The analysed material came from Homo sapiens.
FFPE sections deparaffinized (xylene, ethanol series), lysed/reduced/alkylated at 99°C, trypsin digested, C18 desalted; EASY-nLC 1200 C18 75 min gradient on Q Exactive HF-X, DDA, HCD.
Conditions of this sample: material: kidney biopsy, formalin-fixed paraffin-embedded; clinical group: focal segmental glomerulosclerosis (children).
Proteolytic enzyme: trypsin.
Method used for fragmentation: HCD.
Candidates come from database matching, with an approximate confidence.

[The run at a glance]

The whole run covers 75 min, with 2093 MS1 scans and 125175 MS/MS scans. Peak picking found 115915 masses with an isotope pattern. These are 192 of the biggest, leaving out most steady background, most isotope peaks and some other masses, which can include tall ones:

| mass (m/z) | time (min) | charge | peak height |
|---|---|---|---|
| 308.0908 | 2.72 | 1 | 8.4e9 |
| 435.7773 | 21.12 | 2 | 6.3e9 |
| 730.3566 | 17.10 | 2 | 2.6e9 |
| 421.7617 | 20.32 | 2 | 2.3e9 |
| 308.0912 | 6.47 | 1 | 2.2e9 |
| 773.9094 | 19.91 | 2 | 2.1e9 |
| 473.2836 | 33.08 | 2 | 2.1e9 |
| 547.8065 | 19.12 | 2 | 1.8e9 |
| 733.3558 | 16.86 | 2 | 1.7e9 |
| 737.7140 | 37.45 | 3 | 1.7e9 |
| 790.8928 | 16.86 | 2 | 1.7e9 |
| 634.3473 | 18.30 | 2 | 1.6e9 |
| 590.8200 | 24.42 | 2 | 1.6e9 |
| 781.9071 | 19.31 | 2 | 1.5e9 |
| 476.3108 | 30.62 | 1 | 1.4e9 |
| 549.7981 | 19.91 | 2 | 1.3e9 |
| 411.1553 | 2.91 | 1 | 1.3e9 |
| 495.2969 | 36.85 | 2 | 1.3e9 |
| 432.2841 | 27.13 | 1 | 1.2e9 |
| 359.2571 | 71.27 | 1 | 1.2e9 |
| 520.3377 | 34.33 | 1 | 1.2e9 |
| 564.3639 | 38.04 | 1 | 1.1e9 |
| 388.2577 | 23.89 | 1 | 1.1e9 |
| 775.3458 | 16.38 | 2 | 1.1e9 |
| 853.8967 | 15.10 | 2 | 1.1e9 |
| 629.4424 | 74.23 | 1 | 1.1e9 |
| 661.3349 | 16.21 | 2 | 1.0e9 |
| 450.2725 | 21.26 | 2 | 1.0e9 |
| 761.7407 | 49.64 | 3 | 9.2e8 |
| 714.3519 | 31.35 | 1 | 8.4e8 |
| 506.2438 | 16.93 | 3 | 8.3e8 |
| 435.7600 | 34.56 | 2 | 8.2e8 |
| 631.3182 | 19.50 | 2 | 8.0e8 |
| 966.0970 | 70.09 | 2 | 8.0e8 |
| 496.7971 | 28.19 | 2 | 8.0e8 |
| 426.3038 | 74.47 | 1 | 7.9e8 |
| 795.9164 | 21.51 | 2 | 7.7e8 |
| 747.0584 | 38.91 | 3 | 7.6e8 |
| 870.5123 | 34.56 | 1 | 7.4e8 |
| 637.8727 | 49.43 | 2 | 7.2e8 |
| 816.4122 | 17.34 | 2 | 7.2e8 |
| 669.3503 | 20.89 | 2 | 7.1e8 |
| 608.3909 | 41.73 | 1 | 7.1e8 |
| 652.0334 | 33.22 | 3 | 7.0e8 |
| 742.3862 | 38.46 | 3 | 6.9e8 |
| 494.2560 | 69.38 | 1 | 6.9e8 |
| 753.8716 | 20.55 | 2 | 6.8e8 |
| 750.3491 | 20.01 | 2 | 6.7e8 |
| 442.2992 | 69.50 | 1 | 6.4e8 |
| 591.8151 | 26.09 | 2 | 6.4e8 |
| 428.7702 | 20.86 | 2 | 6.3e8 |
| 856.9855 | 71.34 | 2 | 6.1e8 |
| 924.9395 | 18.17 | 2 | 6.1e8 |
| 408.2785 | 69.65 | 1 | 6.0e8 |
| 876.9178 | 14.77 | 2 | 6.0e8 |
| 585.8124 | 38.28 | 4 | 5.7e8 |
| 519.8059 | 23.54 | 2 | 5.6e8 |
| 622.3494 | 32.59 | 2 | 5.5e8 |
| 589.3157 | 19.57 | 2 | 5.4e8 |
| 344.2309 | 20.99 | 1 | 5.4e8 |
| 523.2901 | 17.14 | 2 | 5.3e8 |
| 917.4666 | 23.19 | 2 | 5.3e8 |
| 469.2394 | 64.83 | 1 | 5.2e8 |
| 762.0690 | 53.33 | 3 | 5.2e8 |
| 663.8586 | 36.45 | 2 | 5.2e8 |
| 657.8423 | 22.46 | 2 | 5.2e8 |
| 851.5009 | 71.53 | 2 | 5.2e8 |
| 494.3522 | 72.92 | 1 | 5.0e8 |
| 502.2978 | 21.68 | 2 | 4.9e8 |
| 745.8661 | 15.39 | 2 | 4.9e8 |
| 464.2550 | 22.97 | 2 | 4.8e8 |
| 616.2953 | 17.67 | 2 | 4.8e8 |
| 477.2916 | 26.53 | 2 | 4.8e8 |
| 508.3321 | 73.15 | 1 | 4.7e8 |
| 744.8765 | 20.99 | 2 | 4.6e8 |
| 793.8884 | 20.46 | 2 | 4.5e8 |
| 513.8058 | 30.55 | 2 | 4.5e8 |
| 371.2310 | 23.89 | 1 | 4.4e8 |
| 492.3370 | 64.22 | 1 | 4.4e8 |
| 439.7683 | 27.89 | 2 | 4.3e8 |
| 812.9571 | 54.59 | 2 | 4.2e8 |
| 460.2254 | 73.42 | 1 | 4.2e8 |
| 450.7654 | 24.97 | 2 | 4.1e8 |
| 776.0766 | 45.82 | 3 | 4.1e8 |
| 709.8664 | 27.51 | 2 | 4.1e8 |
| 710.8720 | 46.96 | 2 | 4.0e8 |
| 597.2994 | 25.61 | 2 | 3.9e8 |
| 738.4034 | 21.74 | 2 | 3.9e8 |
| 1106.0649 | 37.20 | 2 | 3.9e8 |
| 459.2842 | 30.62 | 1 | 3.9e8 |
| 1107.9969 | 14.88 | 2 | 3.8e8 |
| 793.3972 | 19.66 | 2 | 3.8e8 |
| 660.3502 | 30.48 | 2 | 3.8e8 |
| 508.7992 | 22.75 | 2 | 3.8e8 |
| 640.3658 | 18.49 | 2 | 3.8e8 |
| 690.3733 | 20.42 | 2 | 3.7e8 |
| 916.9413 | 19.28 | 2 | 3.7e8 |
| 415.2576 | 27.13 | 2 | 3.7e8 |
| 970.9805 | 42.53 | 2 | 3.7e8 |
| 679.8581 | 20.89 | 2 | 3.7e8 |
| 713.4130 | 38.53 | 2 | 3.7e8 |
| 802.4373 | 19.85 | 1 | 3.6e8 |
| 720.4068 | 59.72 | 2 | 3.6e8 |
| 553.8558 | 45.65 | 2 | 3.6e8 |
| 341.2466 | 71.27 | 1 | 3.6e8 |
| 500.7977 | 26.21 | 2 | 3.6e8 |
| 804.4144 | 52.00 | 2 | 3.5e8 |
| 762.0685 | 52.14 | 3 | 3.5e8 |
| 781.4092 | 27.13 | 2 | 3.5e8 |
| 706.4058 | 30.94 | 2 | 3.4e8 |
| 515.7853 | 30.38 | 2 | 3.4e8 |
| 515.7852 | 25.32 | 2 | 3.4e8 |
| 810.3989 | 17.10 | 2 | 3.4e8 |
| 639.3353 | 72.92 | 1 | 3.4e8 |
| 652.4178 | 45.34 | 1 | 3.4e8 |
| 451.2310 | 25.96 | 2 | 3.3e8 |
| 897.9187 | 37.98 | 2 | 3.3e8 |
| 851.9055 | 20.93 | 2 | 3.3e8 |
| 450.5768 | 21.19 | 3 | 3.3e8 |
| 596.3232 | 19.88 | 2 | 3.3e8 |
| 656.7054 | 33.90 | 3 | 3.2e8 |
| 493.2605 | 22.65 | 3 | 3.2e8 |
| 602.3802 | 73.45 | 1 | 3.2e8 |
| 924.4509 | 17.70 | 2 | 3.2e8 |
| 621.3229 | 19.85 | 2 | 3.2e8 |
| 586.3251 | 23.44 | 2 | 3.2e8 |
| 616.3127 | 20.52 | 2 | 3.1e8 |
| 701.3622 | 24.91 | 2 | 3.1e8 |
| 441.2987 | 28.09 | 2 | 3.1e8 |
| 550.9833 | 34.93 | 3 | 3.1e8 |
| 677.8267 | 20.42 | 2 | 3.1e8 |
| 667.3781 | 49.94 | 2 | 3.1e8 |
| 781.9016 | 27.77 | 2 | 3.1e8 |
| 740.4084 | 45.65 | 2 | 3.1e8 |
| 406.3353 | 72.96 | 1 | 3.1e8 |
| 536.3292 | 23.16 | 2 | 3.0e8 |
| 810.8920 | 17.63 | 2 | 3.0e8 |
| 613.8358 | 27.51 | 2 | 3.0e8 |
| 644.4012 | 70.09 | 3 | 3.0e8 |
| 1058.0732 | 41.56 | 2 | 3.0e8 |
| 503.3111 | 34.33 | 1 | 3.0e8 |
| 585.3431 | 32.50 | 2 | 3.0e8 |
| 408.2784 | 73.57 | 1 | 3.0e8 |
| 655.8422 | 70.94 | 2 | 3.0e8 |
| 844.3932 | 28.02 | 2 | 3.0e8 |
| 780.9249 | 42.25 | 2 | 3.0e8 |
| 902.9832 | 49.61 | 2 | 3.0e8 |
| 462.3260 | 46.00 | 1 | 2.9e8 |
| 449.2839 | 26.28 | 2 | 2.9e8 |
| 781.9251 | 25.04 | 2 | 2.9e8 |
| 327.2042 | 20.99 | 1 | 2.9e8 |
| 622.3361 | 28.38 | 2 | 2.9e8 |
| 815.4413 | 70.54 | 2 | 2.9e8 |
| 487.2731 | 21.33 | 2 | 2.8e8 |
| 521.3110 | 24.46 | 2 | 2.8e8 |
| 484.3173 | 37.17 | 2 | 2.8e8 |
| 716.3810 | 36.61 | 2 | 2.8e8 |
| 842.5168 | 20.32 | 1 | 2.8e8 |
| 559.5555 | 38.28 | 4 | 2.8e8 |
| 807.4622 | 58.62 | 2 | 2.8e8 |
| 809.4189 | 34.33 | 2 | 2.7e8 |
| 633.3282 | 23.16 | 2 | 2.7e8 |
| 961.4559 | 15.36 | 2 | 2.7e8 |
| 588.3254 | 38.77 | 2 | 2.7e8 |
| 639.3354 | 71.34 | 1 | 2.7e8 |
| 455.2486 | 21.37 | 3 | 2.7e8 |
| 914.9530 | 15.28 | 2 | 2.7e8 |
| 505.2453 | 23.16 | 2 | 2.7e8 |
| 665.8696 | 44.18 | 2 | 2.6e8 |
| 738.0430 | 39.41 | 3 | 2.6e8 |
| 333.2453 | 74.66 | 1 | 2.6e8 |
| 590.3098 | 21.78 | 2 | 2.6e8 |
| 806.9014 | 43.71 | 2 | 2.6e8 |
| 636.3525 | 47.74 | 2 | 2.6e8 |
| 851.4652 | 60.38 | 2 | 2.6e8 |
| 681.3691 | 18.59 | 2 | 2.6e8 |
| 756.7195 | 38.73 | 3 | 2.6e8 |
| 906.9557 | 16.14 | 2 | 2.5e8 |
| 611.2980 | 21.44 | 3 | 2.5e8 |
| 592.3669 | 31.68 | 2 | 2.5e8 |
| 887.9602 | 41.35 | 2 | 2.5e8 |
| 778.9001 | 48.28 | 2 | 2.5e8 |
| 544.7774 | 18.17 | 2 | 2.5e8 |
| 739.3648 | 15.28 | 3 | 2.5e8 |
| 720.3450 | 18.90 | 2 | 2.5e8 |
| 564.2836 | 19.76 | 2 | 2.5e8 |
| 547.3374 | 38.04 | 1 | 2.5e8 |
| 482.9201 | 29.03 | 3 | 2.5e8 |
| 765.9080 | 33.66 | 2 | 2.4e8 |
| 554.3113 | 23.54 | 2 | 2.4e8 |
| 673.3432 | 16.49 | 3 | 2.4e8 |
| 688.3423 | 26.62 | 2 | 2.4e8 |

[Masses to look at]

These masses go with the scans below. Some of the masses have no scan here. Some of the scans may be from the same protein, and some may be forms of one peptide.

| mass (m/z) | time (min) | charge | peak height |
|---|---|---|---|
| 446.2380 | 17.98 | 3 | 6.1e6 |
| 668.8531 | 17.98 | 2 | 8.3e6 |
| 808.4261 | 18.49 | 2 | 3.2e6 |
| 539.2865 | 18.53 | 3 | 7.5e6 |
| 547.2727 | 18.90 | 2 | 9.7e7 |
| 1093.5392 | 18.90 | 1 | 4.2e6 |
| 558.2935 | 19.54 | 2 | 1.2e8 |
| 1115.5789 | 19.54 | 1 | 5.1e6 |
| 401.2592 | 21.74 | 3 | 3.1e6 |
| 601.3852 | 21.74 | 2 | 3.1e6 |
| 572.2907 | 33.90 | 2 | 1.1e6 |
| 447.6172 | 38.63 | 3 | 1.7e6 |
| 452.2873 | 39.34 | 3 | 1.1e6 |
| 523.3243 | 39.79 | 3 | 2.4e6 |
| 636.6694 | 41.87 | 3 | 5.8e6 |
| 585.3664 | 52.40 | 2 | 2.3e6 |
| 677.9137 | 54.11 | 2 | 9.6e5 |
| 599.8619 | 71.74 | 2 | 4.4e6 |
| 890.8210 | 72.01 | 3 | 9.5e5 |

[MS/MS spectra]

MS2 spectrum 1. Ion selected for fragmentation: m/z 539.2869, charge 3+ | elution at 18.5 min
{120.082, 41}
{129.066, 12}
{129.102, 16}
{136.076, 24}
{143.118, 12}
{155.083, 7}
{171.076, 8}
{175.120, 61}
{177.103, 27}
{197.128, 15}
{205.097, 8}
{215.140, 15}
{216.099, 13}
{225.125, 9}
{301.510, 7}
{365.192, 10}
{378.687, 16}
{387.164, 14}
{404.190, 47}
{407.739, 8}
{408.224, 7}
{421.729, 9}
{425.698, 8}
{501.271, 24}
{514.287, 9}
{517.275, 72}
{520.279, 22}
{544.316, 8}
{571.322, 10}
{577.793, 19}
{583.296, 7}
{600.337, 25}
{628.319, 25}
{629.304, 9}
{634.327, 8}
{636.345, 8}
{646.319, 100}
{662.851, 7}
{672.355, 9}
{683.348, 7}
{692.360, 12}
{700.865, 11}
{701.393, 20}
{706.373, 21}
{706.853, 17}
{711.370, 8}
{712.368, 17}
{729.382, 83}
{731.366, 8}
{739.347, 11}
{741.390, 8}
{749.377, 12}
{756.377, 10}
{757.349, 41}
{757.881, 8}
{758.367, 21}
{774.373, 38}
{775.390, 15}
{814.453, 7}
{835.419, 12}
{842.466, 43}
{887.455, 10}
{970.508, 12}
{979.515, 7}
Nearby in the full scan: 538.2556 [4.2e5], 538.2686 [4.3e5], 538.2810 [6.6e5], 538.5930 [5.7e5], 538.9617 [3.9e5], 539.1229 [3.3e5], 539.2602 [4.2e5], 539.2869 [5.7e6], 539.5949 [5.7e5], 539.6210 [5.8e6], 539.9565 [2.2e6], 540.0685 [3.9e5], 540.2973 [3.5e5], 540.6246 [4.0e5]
Peptide: TNEK(me2)VELQELNDR (90%)
Ion assignments: y1 175.12, b2 216.10, b6 2+ 365.19, y6-H2O 2+ 378.69, y3-NH3 387.16, y3 404.19, b7 2+ 421.73, b4 501.27, int EK(me2)VE 514.29, y4 517.28, b5 600.34, y10 2+ 636.35, y5 646.32, y11-NH3 2+ 692.36, y11 2+ 700.87, b6-H2O 711.37, b12-H2O 2+ 712.37, b6 729.38, y12-NH3 2+ 749.38, y6-H2O 756.38, y6-NH3 757.35, y12 2+ 757.88, y6 774.37, b7 842.47, y7 887.46, b8 970.51

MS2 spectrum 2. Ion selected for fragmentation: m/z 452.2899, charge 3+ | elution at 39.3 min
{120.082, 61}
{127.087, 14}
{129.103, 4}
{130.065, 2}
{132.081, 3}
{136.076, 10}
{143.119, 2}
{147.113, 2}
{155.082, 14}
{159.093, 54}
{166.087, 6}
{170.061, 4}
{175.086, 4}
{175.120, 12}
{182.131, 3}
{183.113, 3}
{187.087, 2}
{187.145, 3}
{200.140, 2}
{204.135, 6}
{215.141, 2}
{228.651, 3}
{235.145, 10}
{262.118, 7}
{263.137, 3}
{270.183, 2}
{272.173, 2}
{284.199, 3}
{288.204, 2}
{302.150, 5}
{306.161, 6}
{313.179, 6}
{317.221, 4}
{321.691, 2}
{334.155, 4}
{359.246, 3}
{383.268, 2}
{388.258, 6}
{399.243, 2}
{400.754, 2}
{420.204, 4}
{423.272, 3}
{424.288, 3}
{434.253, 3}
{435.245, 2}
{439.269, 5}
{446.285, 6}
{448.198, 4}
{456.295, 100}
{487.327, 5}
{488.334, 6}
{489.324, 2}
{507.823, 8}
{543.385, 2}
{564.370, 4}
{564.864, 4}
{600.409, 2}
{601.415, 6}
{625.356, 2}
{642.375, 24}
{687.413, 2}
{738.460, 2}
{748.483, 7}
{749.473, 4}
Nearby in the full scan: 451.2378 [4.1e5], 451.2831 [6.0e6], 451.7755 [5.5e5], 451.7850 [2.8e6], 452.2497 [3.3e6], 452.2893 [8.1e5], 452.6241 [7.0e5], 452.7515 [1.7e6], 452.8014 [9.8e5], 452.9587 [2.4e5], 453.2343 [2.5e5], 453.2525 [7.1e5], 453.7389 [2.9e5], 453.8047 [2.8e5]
Peptide: QVITLLNELK(me2)R (30%)
Ion assignments: y1 175.12, a2 200.14, y6 2+ 400.75, precursor-H2O 3+ 446.29, y8 2+ 507.82, y9 2+ 564.37, y5 687.41

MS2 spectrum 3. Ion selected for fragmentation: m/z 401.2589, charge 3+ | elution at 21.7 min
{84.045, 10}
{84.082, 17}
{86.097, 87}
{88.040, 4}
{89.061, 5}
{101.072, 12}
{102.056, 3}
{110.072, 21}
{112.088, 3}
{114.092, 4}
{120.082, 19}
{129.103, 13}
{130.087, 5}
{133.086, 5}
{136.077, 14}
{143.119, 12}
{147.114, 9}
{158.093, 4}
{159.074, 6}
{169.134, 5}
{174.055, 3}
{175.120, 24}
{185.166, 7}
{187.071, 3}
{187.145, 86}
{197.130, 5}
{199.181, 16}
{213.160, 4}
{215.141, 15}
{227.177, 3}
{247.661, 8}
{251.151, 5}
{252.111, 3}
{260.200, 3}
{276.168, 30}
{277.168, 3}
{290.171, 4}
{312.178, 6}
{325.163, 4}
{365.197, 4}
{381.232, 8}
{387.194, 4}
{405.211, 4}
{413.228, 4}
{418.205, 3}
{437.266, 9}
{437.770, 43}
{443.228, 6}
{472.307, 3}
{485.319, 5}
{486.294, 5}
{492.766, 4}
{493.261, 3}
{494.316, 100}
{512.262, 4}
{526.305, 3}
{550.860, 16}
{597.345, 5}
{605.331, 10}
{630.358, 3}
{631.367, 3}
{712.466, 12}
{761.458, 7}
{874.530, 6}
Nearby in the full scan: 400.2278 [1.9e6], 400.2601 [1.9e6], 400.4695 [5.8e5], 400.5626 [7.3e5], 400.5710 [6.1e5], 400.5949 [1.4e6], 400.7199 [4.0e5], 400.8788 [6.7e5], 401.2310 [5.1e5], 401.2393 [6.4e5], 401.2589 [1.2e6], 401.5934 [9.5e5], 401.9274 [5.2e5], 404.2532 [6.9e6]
Peptide: TLLIK(me2)TVETR (90%)
Ion assignments: imm E-H2O 84.05, imm L/I 86.10, imm E 102.06, imm R-NH3 112.09, y1-NH3 158.09, y1 175.12, a2 187.15, b2-H2O 197.13, int LL-CO 199.18, b2 215.14, int LL 227.18, y2 276.17, y6 2+ 381.23, y3 405.21, y7 2+ 437.77, int K(me2)TVE 486.29, y8 2+ 494.32, y9 2+ 550.86, y5 605.33, y6 761.46, y7 874.53

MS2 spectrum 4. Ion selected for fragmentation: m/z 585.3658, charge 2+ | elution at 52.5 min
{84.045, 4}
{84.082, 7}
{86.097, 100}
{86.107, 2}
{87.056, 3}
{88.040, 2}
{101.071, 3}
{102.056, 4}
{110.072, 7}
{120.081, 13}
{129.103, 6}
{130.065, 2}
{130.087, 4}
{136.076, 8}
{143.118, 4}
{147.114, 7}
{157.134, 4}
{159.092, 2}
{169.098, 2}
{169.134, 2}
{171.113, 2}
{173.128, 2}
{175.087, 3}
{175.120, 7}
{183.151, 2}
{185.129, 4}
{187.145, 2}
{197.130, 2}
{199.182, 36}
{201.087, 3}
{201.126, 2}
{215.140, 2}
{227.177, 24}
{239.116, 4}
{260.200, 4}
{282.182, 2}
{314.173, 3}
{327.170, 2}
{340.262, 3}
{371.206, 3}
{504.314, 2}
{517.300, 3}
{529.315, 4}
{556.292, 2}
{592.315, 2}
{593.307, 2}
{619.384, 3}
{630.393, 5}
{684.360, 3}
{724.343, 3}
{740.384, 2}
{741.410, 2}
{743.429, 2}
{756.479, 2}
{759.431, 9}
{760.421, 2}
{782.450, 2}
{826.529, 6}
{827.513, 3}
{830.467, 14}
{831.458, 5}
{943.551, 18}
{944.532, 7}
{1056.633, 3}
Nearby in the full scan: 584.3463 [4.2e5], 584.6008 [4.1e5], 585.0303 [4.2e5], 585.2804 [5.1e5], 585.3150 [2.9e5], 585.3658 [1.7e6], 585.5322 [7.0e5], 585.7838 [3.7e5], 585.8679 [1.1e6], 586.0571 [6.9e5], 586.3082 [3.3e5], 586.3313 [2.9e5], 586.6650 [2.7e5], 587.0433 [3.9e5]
Peptide: ILLAELEQLK (99%)
Ion assignments: imm E-H2O 84.05, imm K-NH3 84.08, imm L/I 86.10, imm Q 101.07, imm E 102.06, y1-H2O 129.10, y1-NH3 130.09, y1 147.11, int LA-CO 157.13, int LA 185.13, a2 199.18, int AE 201.09, b2 227.18, y2 260.20, int LAE 314.17, b3 340.26, y4 517.30, y5 630.39, y6 759.43, y7 830.47, y8 943.55, y9 1056.63

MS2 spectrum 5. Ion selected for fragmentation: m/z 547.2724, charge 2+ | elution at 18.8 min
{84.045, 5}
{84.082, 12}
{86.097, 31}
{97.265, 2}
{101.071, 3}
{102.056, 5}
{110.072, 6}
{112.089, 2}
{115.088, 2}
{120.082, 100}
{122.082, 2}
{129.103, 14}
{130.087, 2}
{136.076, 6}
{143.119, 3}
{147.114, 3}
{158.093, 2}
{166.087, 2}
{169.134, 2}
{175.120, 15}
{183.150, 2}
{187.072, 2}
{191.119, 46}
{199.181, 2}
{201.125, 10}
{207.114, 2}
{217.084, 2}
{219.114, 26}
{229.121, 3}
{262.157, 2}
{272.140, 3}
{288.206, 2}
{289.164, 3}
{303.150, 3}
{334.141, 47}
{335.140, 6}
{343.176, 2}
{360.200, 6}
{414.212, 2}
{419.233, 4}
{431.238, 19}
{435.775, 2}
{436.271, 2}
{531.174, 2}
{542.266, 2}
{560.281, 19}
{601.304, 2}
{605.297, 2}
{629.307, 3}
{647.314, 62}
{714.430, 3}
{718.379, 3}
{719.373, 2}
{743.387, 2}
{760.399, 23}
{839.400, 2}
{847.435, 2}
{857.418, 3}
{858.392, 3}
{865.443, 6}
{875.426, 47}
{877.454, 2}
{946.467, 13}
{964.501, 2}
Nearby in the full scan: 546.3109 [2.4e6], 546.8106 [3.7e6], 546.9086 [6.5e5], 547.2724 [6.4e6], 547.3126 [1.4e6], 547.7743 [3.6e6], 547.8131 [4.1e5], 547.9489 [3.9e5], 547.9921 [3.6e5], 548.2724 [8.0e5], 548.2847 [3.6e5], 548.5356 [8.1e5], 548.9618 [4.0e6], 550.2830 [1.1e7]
Peptide: FADLSEAANR (99%)
Ion assignments: imm E-H2O 84.05, imm L/I 86.10, imm E 102.06, imm R-NH3 112.09, imm F 120.08, y1-NH3 158.09, y1 175.12, int AD 187.07, a2 191.12, int LS 201.13, int SE 217.08, b2 219.11, int DL 229.12, y2-NH3 272.14, y2 289.16, b3 334.14, y3-NH3 343.18, y3 360.20, y4-NH3 414.21, y4 431.24, y5-H2O 542.27, y5 560.28, y6-H2O 629.31, y6 647.31, y7 760.40, y8-H2O 857.42, y8-NH3 858.39, y8 875.43, y9 946.47

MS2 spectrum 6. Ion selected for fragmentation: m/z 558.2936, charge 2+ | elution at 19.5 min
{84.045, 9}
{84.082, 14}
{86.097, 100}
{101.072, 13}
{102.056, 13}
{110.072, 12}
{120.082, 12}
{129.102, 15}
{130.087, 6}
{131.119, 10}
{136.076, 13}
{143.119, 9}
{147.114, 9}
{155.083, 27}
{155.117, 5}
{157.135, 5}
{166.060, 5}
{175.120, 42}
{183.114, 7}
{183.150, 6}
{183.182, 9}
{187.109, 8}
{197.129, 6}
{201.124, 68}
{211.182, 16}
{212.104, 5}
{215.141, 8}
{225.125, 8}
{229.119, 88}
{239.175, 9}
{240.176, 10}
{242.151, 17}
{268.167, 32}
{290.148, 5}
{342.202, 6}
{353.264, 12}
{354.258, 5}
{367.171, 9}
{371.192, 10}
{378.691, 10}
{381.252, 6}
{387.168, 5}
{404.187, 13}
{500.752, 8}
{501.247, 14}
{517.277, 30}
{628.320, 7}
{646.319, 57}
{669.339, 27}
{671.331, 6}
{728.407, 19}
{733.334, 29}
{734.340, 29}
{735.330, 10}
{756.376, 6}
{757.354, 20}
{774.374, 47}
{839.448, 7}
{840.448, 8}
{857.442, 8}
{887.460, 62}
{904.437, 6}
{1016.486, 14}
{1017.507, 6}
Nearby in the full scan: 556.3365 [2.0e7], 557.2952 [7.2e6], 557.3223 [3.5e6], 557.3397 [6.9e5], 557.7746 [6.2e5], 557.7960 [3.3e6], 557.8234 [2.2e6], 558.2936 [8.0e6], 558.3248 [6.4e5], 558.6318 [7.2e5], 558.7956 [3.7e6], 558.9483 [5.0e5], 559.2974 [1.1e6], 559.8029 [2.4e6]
Relative to scan 1, this peptide measures about 500.27 Da lighter. The peaks in common include scan 1's y1, y3, y4, y5, y6 and y7. Moved by the same mass: scan 1's b6 to 229.12 (b2 here), b7 to 342.20 (b3 here).
Peptide: VELQELNDR (99%)
Ion assignments: imm E-H2O 84.05, imm L/I 86.10, imm Q 101.07, imm E 102.06, y1 175.12, a2 201.12, b2 229.12, int LQ 242.15, y2 290.15, b3 342.20, int ELQ 371.19, y6-H2O 2+ 378.69, y3-NH3 387.17, y3 404.19, y4 517.28, y5 646.32, y6-H2O 756.38, y6-NH3 757.35, y6 774.37, y7 887.46, y8 1016.49

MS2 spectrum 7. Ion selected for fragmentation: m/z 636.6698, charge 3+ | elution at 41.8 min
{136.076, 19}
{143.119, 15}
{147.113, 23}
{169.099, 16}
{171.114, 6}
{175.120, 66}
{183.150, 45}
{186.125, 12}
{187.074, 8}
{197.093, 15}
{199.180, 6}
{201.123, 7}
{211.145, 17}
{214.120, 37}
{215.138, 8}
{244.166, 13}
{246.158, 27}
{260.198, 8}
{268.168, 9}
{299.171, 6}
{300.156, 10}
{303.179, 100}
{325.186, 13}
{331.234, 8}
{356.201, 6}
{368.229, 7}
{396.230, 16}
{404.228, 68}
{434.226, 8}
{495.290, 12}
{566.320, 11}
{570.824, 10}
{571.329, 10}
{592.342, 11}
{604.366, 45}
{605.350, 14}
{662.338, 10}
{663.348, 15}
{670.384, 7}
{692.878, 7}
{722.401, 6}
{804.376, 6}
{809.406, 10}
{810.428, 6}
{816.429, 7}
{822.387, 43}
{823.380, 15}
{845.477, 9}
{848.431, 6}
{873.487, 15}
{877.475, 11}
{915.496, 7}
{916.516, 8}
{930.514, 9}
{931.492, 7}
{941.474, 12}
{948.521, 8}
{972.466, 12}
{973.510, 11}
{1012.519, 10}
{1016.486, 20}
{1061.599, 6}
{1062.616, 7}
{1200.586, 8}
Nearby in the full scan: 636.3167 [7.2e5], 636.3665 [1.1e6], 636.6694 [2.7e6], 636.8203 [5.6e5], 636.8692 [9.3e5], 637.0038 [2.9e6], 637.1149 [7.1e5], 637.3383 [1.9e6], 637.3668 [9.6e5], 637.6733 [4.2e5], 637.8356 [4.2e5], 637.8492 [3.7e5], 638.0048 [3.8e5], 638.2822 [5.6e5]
Peptide: VNPLGGAVALGHPLGC(triox)TGAR (35%)
Ion assignments: y1 175.12, a2 186.13, b2-NH3 197.09, b2 214.12, y2 246.16, int PLG 268.17, int LGGA 299.17, y3 303.18, int PLGGA 396.23, y4 404.23, b13 2+ 592.34, y8-H2O 804.38, y8 822.39, y12 1200.59

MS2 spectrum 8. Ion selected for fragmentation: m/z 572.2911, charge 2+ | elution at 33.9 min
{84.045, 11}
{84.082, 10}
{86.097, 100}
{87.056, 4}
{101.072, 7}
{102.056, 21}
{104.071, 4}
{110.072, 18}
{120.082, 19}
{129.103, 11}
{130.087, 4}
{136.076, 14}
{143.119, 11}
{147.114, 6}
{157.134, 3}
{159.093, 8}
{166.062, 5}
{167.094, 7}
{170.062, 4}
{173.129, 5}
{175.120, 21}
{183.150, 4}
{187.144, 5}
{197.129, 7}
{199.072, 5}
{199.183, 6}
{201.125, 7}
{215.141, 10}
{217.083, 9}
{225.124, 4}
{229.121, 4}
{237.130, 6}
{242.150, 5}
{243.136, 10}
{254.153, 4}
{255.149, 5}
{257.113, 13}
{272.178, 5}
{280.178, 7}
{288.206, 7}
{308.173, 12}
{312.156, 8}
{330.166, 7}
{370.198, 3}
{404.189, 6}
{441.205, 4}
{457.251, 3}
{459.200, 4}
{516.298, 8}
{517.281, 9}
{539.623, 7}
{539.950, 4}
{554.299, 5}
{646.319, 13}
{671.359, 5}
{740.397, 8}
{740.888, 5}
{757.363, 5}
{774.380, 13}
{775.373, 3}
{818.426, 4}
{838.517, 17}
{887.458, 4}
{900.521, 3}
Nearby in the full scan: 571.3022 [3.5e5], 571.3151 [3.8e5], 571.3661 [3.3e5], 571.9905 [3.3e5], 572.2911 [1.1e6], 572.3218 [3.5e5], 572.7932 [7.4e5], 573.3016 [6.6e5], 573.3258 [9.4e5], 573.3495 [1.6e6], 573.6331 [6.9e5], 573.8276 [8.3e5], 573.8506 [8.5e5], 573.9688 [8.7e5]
Against scan 6, this peptide measures about 28.00 Da heavier. Recurring here: scan 6's y1, y3, y4, y5, y6 and y7. Shifted by that mass: scan 6's b2 to 257.11, b3 to 370.20.
Peptide: (fo)-VELQELNDR (85%)
Ion assignments: imm E-H2O 84.05, imm L/I 86.10, imm N 87.06, imm Q 101.07, imm E 102.06, y1 175.12, a2 229.12, b2 257.11, b3 370.20, y3 404.19, y4 517.28, y5 646.32, b6 740.40, y6-NH3 757.36, y6 774.38, y7 887.46

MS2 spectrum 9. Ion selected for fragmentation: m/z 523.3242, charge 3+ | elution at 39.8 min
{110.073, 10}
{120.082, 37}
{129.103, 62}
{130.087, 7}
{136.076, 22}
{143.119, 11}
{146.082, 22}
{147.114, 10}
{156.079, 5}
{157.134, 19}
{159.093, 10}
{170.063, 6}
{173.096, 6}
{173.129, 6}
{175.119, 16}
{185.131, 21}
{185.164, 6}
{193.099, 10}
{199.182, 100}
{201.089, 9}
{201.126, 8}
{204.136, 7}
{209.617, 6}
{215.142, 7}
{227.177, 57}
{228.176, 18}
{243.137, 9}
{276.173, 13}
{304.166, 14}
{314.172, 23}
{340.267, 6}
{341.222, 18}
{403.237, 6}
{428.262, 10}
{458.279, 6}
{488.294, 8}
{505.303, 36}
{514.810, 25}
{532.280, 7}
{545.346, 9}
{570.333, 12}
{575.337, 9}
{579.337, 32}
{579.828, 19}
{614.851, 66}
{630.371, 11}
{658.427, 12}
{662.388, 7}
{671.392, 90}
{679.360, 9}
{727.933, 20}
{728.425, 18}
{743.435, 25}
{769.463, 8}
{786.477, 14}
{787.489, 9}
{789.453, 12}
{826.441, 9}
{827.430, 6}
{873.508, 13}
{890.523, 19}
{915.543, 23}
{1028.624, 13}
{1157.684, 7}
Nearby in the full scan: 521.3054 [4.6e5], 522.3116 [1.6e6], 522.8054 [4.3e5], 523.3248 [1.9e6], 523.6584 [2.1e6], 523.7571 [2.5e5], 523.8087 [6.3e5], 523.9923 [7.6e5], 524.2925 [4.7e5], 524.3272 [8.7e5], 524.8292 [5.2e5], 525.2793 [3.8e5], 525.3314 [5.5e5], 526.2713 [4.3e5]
Relative to scan 4, this peptide measures about 398.23 Da heavier. Recurring here: that scan's b2, b3 and y1. Shifted by that mass: that scan's y2 to 658.43 (y6 here), y4 to 915.54 (y8 here), y5 to 1028.62 (y9 here).
Peptide: ILLAELEQLK(me2)GQGK (85%)
Ion assignments: y1-H2O 129.10, y1-NH3 130.09, y1 147.11, int LA-CO 157.13, int LA 185.13, a2 199.18, int AE 201.09, y2 204.14, int EL-CO 215.14, b2 227.18, int EL 243.14, int LAE 314.17, b3 340.27, y9 2+ 514.81, y5 545.35, y10-H2O 2+ 570.33, y10 2+ 579.34, y11 2+ 614.85, y6 658.43, y12-H2O 2+ 662.39, y12 2+ 671.39, y13 2+ 727.93, y7-NH3 769.46, y7 786.48, y8 915.54, y9 1028.62

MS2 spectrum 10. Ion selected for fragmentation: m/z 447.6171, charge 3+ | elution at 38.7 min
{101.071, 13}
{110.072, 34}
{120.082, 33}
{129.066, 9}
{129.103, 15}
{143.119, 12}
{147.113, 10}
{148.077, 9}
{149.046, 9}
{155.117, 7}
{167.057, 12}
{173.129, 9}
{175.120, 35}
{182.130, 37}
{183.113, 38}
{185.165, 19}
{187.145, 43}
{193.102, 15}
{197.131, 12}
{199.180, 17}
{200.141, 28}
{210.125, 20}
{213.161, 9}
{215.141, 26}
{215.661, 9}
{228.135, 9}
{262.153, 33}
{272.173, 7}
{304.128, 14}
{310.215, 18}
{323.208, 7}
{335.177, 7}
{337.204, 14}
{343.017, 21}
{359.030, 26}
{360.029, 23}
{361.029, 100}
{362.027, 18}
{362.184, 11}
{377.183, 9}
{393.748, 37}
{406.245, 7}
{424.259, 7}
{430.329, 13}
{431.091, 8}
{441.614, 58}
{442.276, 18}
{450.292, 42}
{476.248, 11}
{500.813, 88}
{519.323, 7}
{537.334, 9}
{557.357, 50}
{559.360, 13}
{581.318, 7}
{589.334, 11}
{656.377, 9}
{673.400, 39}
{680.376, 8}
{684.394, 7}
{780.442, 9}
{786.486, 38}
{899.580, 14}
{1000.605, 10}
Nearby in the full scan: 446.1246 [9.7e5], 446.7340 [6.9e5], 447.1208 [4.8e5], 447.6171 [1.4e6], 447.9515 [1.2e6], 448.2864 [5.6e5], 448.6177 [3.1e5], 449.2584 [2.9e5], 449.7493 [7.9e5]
Peptide: QVITLLNELK(me)R (80%) or QVITLLNE(me)LKR (10%)
Too few site-determining ions to place the modification firmly.
Ion assignments (first sequence): a1 101.07, y1 175.12, int VI-CO 185.17, int IT-CO 187.15, int IT-H2O 197.13, a2 200.14, b2-H2O 210.13, int VI 213.16, int IT 215.14, y3 2+ 215.66, b2 228.14, b3-H2O 323.21, y5 2+ 337.20, y6 2+ 393.75, b4-H2O 424.26, precursor-H2O 3+ 441.61, y7 2+ 450.29, y8 2+ 500.81, b5-H2O 537.33, y9 2+ 557.36, y4 559.36, y5-NH3 656.38, y5 673.40, y6 786.49, y7 899.58, y8 1000.61

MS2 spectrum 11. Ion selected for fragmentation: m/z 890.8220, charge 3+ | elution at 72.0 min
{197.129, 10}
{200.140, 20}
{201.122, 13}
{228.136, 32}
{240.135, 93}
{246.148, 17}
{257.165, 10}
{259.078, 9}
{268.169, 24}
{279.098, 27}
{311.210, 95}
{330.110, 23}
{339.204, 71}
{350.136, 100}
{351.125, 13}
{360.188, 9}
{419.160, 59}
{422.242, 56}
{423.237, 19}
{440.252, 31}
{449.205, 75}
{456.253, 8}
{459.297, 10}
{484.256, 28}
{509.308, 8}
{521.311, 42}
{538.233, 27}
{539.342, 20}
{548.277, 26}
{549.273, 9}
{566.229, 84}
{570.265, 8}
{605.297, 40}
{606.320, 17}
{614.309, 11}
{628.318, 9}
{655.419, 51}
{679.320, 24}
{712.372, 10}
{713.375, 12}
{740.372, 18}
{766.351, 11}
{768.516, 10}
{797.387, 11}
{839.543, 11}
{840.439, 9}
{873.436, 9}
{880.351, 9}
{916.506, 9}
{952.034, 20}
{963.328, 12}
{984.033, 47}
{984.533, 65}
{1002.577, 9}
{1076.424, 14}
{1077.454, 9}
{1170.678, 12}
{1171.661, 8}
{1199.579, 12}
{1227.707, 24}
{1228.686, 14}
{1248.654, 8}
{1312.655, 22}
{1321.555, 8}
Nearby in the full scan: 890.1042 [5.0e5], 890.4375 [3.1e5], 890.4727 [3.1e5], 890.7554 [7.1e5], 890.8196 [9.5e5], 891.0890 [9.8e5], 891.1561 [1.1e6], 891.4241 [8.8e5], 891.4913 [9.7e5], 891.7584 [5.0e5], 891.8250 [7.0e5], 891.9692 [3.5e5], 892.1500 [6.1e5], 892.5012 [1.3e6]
Peptide: (fo)-SYAVVGVPPDIM(ox)GIGPAYAIPVALQK (25%) or (fo)-SYAVVGVP(ox)PDIMGIGPAYAIPVALQK (5%) or (fo)-SYAVVGVPP(ox)DIMGIGPAYAIPVALQK (5%)
Too few site-determining ions to place the modification firmly.
Ion assignments (first sequence): int GIG 228.14, int IGP 268.17, b2 279.10, int IGPA 339.20, b3 350.14, b4 449.21, y4 459.30, int PVALQ 509.31, b5 548.28, int PPDIM(ox) 570.27, b6 605.30, y6 655.42, y7 768.52, y8 839.54, y19 2+ 984.03, y19 2+ isotope 984.53, y11 1170.68, y12 1227.71, b13-H2O 1312.66

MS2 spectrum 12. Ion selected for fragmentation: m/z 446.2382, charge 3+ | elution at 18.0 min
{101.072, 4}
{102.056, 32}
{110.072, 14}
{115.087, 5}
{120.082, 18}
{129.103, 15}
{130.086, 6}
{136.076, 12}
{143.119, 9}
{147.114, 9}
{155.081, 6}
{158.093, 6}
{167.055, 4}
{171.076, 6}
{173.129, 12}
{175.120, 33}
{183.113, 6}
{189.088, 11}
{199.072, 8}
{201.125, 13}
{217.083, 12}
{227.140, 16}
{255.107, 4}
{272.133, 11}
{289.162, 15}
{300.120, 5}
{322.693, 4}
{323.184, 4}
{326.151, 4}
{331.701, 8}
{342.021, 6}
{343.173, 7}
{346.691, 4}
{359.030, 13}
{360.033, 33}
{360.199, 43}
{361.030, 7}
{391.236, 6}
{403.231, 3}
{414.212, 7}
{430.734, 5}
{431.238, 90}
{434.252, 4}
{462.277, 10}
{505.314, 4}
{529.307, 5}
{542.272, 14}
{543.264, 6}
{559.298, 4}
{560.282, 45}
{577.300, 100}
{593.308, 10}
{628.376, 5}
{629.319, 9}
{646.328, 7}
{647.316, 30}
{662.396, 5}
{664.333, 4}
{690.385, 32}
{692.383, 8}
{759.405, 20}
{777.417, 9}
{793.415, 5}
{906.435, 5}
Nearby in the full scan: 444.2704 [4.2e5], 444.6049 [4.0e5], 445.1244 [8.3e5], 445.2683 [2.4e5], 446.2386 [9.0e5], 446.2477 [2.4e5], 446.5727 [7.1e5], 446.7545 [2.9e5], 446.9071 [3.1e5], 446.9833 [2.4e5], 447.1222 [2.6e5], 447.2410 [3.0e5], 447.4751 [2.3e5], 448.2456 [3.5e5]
Compared with scan 5, the neutral mass is about 243.16 Da heavier. Shared peaks include that scan's y1, y2, y3, y4, y5 and y6. Shifted by that mass: that scan's b2 to 462.28 (b4 here), b3 to 577.30 (b5 here).
Peptide: SK(me2)FADLSEAANR (85%)
Ion assignments: imm E 102.06, imm F 120.08, y1-NH3 158.09, int LS-CO 173.13, y1 175.12, int LS-H2O 183.11, int SE-CO 189.09, int SE-H2O 199.07, int LS 201.13, int SE 217.08, b2-NH3 227.14, y2 289.16, y3-NH3 343.17, y3 360.20, b3 391.24, y4-NH3 414.21, y4 431.24, b4 462.28, y5-H2O 542.27, y5 560.28, b5 577.30, y6 647.32, b6 690.39, b7-H2O 759.41, b7 777.42

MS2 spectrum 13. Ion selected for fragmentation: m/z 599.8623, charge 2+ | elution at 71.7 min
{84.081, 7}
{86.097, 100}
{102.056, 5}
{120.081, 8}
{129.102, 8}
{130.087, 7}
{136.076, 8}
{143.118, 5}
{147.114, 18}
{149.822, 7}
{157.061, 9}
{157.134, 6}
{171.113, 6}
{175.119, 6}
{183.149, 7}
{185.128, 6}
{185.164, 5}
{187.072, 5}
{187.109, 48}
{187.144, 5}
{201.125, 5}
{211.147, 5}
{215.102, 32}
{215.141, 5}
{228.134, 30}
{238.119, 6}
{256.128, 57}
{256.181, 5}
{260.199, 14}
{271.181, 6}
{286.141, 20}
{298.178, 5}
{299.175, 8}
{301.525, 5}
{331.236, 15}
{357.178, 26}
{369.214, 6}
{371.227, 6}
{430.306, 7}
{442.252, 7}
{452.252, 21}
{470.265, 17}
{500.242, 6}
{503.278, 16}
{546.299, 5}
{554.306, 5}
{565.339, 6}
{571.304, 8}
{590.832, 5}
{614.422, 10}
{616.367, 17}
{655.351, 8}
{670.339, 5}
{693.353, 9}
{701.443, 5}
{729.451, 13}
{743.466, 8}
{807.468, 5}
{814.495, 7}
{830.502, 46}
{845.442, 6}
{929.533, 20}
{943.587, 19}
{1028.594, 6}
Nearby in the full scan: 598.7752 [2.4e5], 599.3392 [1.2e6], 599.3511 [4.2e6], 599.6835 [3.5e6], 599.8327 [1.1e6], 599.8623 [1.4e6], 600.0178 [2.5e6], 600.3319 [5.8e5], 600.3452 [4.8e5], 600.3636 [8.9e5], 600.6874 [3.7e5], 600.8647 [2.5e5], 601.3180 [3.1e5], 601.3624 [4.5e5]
Peptide: (fo)-QVITLLNELK (90%)
Ion assignments: imm K-NH3 84.08, imm L/I 86.10, imm E 102.06, y1-H2O 129.10, y1-NH3 130.09, y1 147.11, b1 157.06, int IT-CO 187.14, int IT 215.14, a2 228.13, b2-H2O 238.12, b2 256.13, y2 260.20, int LNE 357.18, b3 369.21, y3-H2O 371.23, b4-H2O 452.25, b4 470.27, y4 503.28, b5-H2O 565.34, y5 616.37, y6 729.45, y7 830.50, y8 943.59

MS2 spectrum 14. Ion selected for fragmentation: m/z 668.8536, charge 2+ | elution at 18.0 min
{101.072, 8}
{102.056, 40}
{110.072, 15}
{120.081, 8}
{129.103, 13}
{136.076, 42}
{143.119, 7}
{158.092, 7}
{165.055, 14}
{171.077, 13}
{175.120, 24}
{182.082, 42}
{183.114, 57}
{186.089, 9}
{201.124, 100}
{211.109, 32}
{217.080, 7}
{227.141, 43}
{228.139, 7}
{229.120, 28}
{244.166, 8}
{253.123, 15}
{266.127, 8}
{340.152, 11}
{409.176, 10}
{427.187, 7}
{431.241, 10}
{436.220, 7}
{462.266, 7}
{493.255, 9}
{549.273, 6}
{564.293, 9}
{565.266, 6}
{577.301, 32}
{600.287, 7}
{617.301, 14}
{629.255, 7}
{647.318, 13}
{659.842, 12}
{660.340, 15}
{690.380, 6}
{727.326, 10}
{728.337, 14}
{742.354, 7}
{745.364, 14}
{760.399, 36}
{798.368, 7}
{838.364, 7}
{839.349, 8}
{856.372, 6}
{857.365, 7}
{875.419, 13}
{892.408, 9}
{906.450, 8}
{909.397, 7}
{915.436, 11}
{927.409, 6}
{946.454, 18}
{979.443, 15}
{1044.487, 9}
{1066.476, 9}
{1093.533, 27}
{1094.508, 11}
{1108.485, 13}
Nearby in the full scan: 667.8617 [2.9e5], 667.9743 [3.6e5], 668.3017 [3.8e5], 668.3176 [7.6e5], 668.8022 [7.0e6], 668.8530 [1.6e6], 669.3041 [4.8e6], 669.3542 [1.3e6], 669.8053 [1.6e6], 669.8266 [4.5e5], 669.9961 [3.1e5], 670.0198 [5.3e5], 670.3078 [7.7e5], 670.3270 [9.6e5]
The same neutral mass as scan 12, in a different charge state and at about the same time. Recurring here: that scan's b4, b5, b6, y1, y4 and y6.
Peptide: SK(me2)FADLSEAANR (90%)
Ion assignments: imm E 102.06, imm F 120.08, y1-NH3 158.09, y1 175.12, b2-NH3 227.14, b2 244.17, y4 431.24, b4 462.27, b5 577.30, y6 647.32, precursor-H2O 2+ 659.84, precursor-NH3 2+ 660.34, b6 690.38, y7 760.40, y8 875.42, b8 906.45, y9 946.45, y10 1093.53

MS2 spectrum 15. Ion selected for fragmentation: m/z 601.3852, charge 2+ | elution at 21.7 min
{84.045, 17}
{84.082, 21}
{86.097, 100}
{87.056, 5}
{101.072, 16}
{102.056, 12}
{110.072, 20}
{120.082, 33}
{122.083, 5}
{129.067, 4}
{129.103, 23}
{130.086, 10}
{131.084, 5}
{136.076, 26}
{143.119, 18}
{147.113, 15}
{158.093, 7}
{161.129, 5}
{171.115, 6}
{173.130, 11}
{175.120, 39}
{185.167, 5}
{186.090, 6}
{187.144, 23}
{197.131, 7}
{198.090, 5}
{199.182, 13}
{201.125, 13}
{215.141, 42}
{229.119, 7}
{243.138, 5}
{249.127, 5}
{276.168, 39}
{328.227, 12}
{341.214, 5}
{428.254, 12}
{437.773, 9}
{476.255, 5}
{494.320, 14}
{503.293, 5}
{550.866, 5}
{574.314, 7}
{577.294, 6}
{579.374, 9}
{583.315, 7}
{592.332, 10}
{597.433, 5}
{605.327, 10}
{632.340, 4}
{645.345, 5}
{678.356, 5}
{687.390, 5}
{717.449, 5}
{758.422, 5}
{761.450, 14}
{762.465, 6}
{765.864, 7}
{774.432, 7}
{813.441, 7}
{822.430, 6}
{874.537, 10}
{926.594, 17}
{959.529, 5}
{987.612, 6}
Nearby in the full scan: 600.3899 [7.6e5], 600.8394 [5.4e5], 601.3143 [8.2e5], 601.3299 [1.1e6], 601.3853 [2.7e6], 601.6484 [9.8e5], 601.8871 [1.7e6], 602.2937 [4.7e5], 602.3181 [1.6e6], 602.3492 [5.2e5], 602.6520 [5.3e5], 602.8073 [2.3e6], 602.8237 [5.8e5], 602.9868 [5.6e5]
Same neutral mass as scan 3, at another charge and at about the same time. Recurring here: scan 3's y1, y2, y5, y6, y7, y7 2+, y8 2+ and y9 2+.
Peptide: TLLIK(me2)TVETR (90%)
Ion assignments: imm E-H2O 84.05, imm L/I 86.10, imm E 102.06, y1-NH3 158.09, int TV-CO 173.13, y1 175.12, a2 187.14, b2-H2O 197.13, int TV 201.13, b2 215.14, int VE 229.12, y2 276.17, b3 328.23, y7 2+ 437.77, y8 2+ 494.32, y9 2+ 550.87, b5 597.43, y5 605.33, y6 761.45, y7 874.54, b8 926.59, y8 987.61

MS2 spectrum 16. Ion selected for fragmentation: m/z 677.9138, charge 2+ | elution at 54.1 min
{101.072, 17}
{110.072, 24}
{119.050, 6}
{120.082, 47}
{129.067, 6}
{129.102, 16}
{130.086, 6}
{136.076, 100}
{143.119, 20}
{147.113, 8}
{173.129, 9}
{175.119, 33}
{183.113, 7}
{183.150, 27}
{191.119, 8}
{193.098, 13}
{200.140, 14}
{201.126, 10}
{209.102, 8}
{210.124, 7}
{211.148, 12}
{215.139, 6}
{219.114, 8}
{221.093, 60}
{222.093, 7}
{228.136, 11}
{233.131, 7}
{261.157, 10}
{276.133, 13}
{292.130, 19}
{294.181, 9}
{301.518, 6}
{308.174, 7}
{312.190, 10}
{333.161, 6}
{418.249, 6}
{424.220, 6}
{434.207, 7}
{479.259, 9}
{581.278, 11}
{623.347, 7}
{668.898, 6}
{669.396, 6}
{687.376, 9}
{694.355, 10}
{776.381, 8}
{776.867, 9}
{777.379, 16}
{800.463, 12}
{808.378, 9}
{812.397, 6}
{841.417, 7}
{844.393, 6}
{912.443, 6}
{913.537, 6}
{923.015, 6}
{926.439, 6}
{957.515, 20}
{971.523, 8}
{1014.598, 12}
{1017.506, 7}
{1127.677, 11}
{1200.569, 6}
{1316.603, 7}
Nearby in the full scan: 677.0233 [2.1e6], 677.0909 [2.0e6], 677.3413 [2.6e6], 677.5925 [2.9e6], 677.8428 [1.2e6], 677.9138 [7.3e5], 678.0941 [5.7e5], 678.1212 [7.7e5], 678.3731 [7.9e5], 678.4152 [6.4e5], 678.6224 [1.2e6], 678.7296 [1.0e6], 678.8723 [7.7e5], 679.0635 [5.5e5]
Peptide: QVITLLNELK(fo)R (90%)
Ion assignments: a1 101.07, y1 175.12, a2 200.14, b2-H2O 210.12, b2 228.14, precursor-H2O 2+ 668.90, precursor-NH3 2+ 669.40, y5 687.38, y6 800.46, y7 913.54, y8 1014.60, y9 1127.68

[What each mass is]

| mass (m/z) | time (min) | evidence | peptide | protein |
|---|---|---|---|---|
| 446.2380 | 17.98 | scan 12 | SK(me2)FADLSEAANR | VIM |
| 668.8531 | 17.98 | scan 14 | SK(me2)FADLSEAANR | VIM |
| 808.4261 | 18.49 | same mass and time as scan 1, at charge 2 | TNEK(me2)VELQELNDR | VIM (or a close relative) |
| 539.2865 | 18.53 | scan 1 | TNEK(me2)VELQELNDR | VIM (or a close relative) |
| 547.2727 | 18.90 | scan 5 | FADLSEAANR | VIM |
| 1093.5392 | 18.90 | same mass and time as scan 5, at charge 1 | FADLSEAANR | VIM |
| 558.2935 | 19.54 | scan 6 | VELQELNDR | VIM (or a close relative) |
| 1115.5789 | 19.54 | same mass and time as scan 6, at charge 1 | VELQELNDR | VIM (or a close relative) |
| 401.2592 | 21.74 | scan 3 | TLLIK(me2)TVETR | VIM |
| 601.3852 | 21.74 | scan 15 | TLLIK(me2)TVETR | VIM |
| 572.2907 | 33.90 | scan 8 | (fo)-VELQELNDR | VIM (or a close relative) |
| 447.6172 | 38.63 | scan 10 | QVITLLNELK(me)R (site uncertain) | ACAA1 |
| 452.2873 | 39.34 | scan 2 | QVITLLNELK(me2)R (only a guess) | ACAA1, if the peptide is right |
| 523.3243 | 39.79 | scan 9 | ILLAELEQLK(me2)GQGK | VIM |
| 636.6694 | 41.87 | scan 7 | VNPLGGAVALGHPLGC(triox)TGAR (only a guess) | ACAA1, if the peptide is right |
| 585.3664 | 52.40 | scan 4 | ILLAELEQLK | VIM |
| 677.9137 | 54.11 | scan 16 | QVITLLNELK(fo)R | ACAA1 |
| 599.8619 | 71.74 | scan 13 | (fo)-QVITLLNELK | ACAA1 |
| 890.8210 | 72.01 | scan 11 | (fo)-SYAVVGVPPDIM(ox)GIGPAYAIPVALQK (only a guess) | ACAA1, if the peptide is right |

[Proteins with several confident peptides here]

- Scans 1, 3, 4, 5, 6, 8, 9, 12, 14 and 15: 7 peptides of Vimentin (VIM, P08670). These scans cover residues 101-113, 130-143, 293-304 and 441-450 of its 466 residues. 2 of the peptides could also come from a close relative.
- Scans 10, 13 and 16: 2 peptides of 3-ketoacyl-CoA thiolase, peroxisomal (ACAA1, P09110). These scans cover residues 386-396 of its 424 residues. Scans 2, 7 and 11 may belong here too.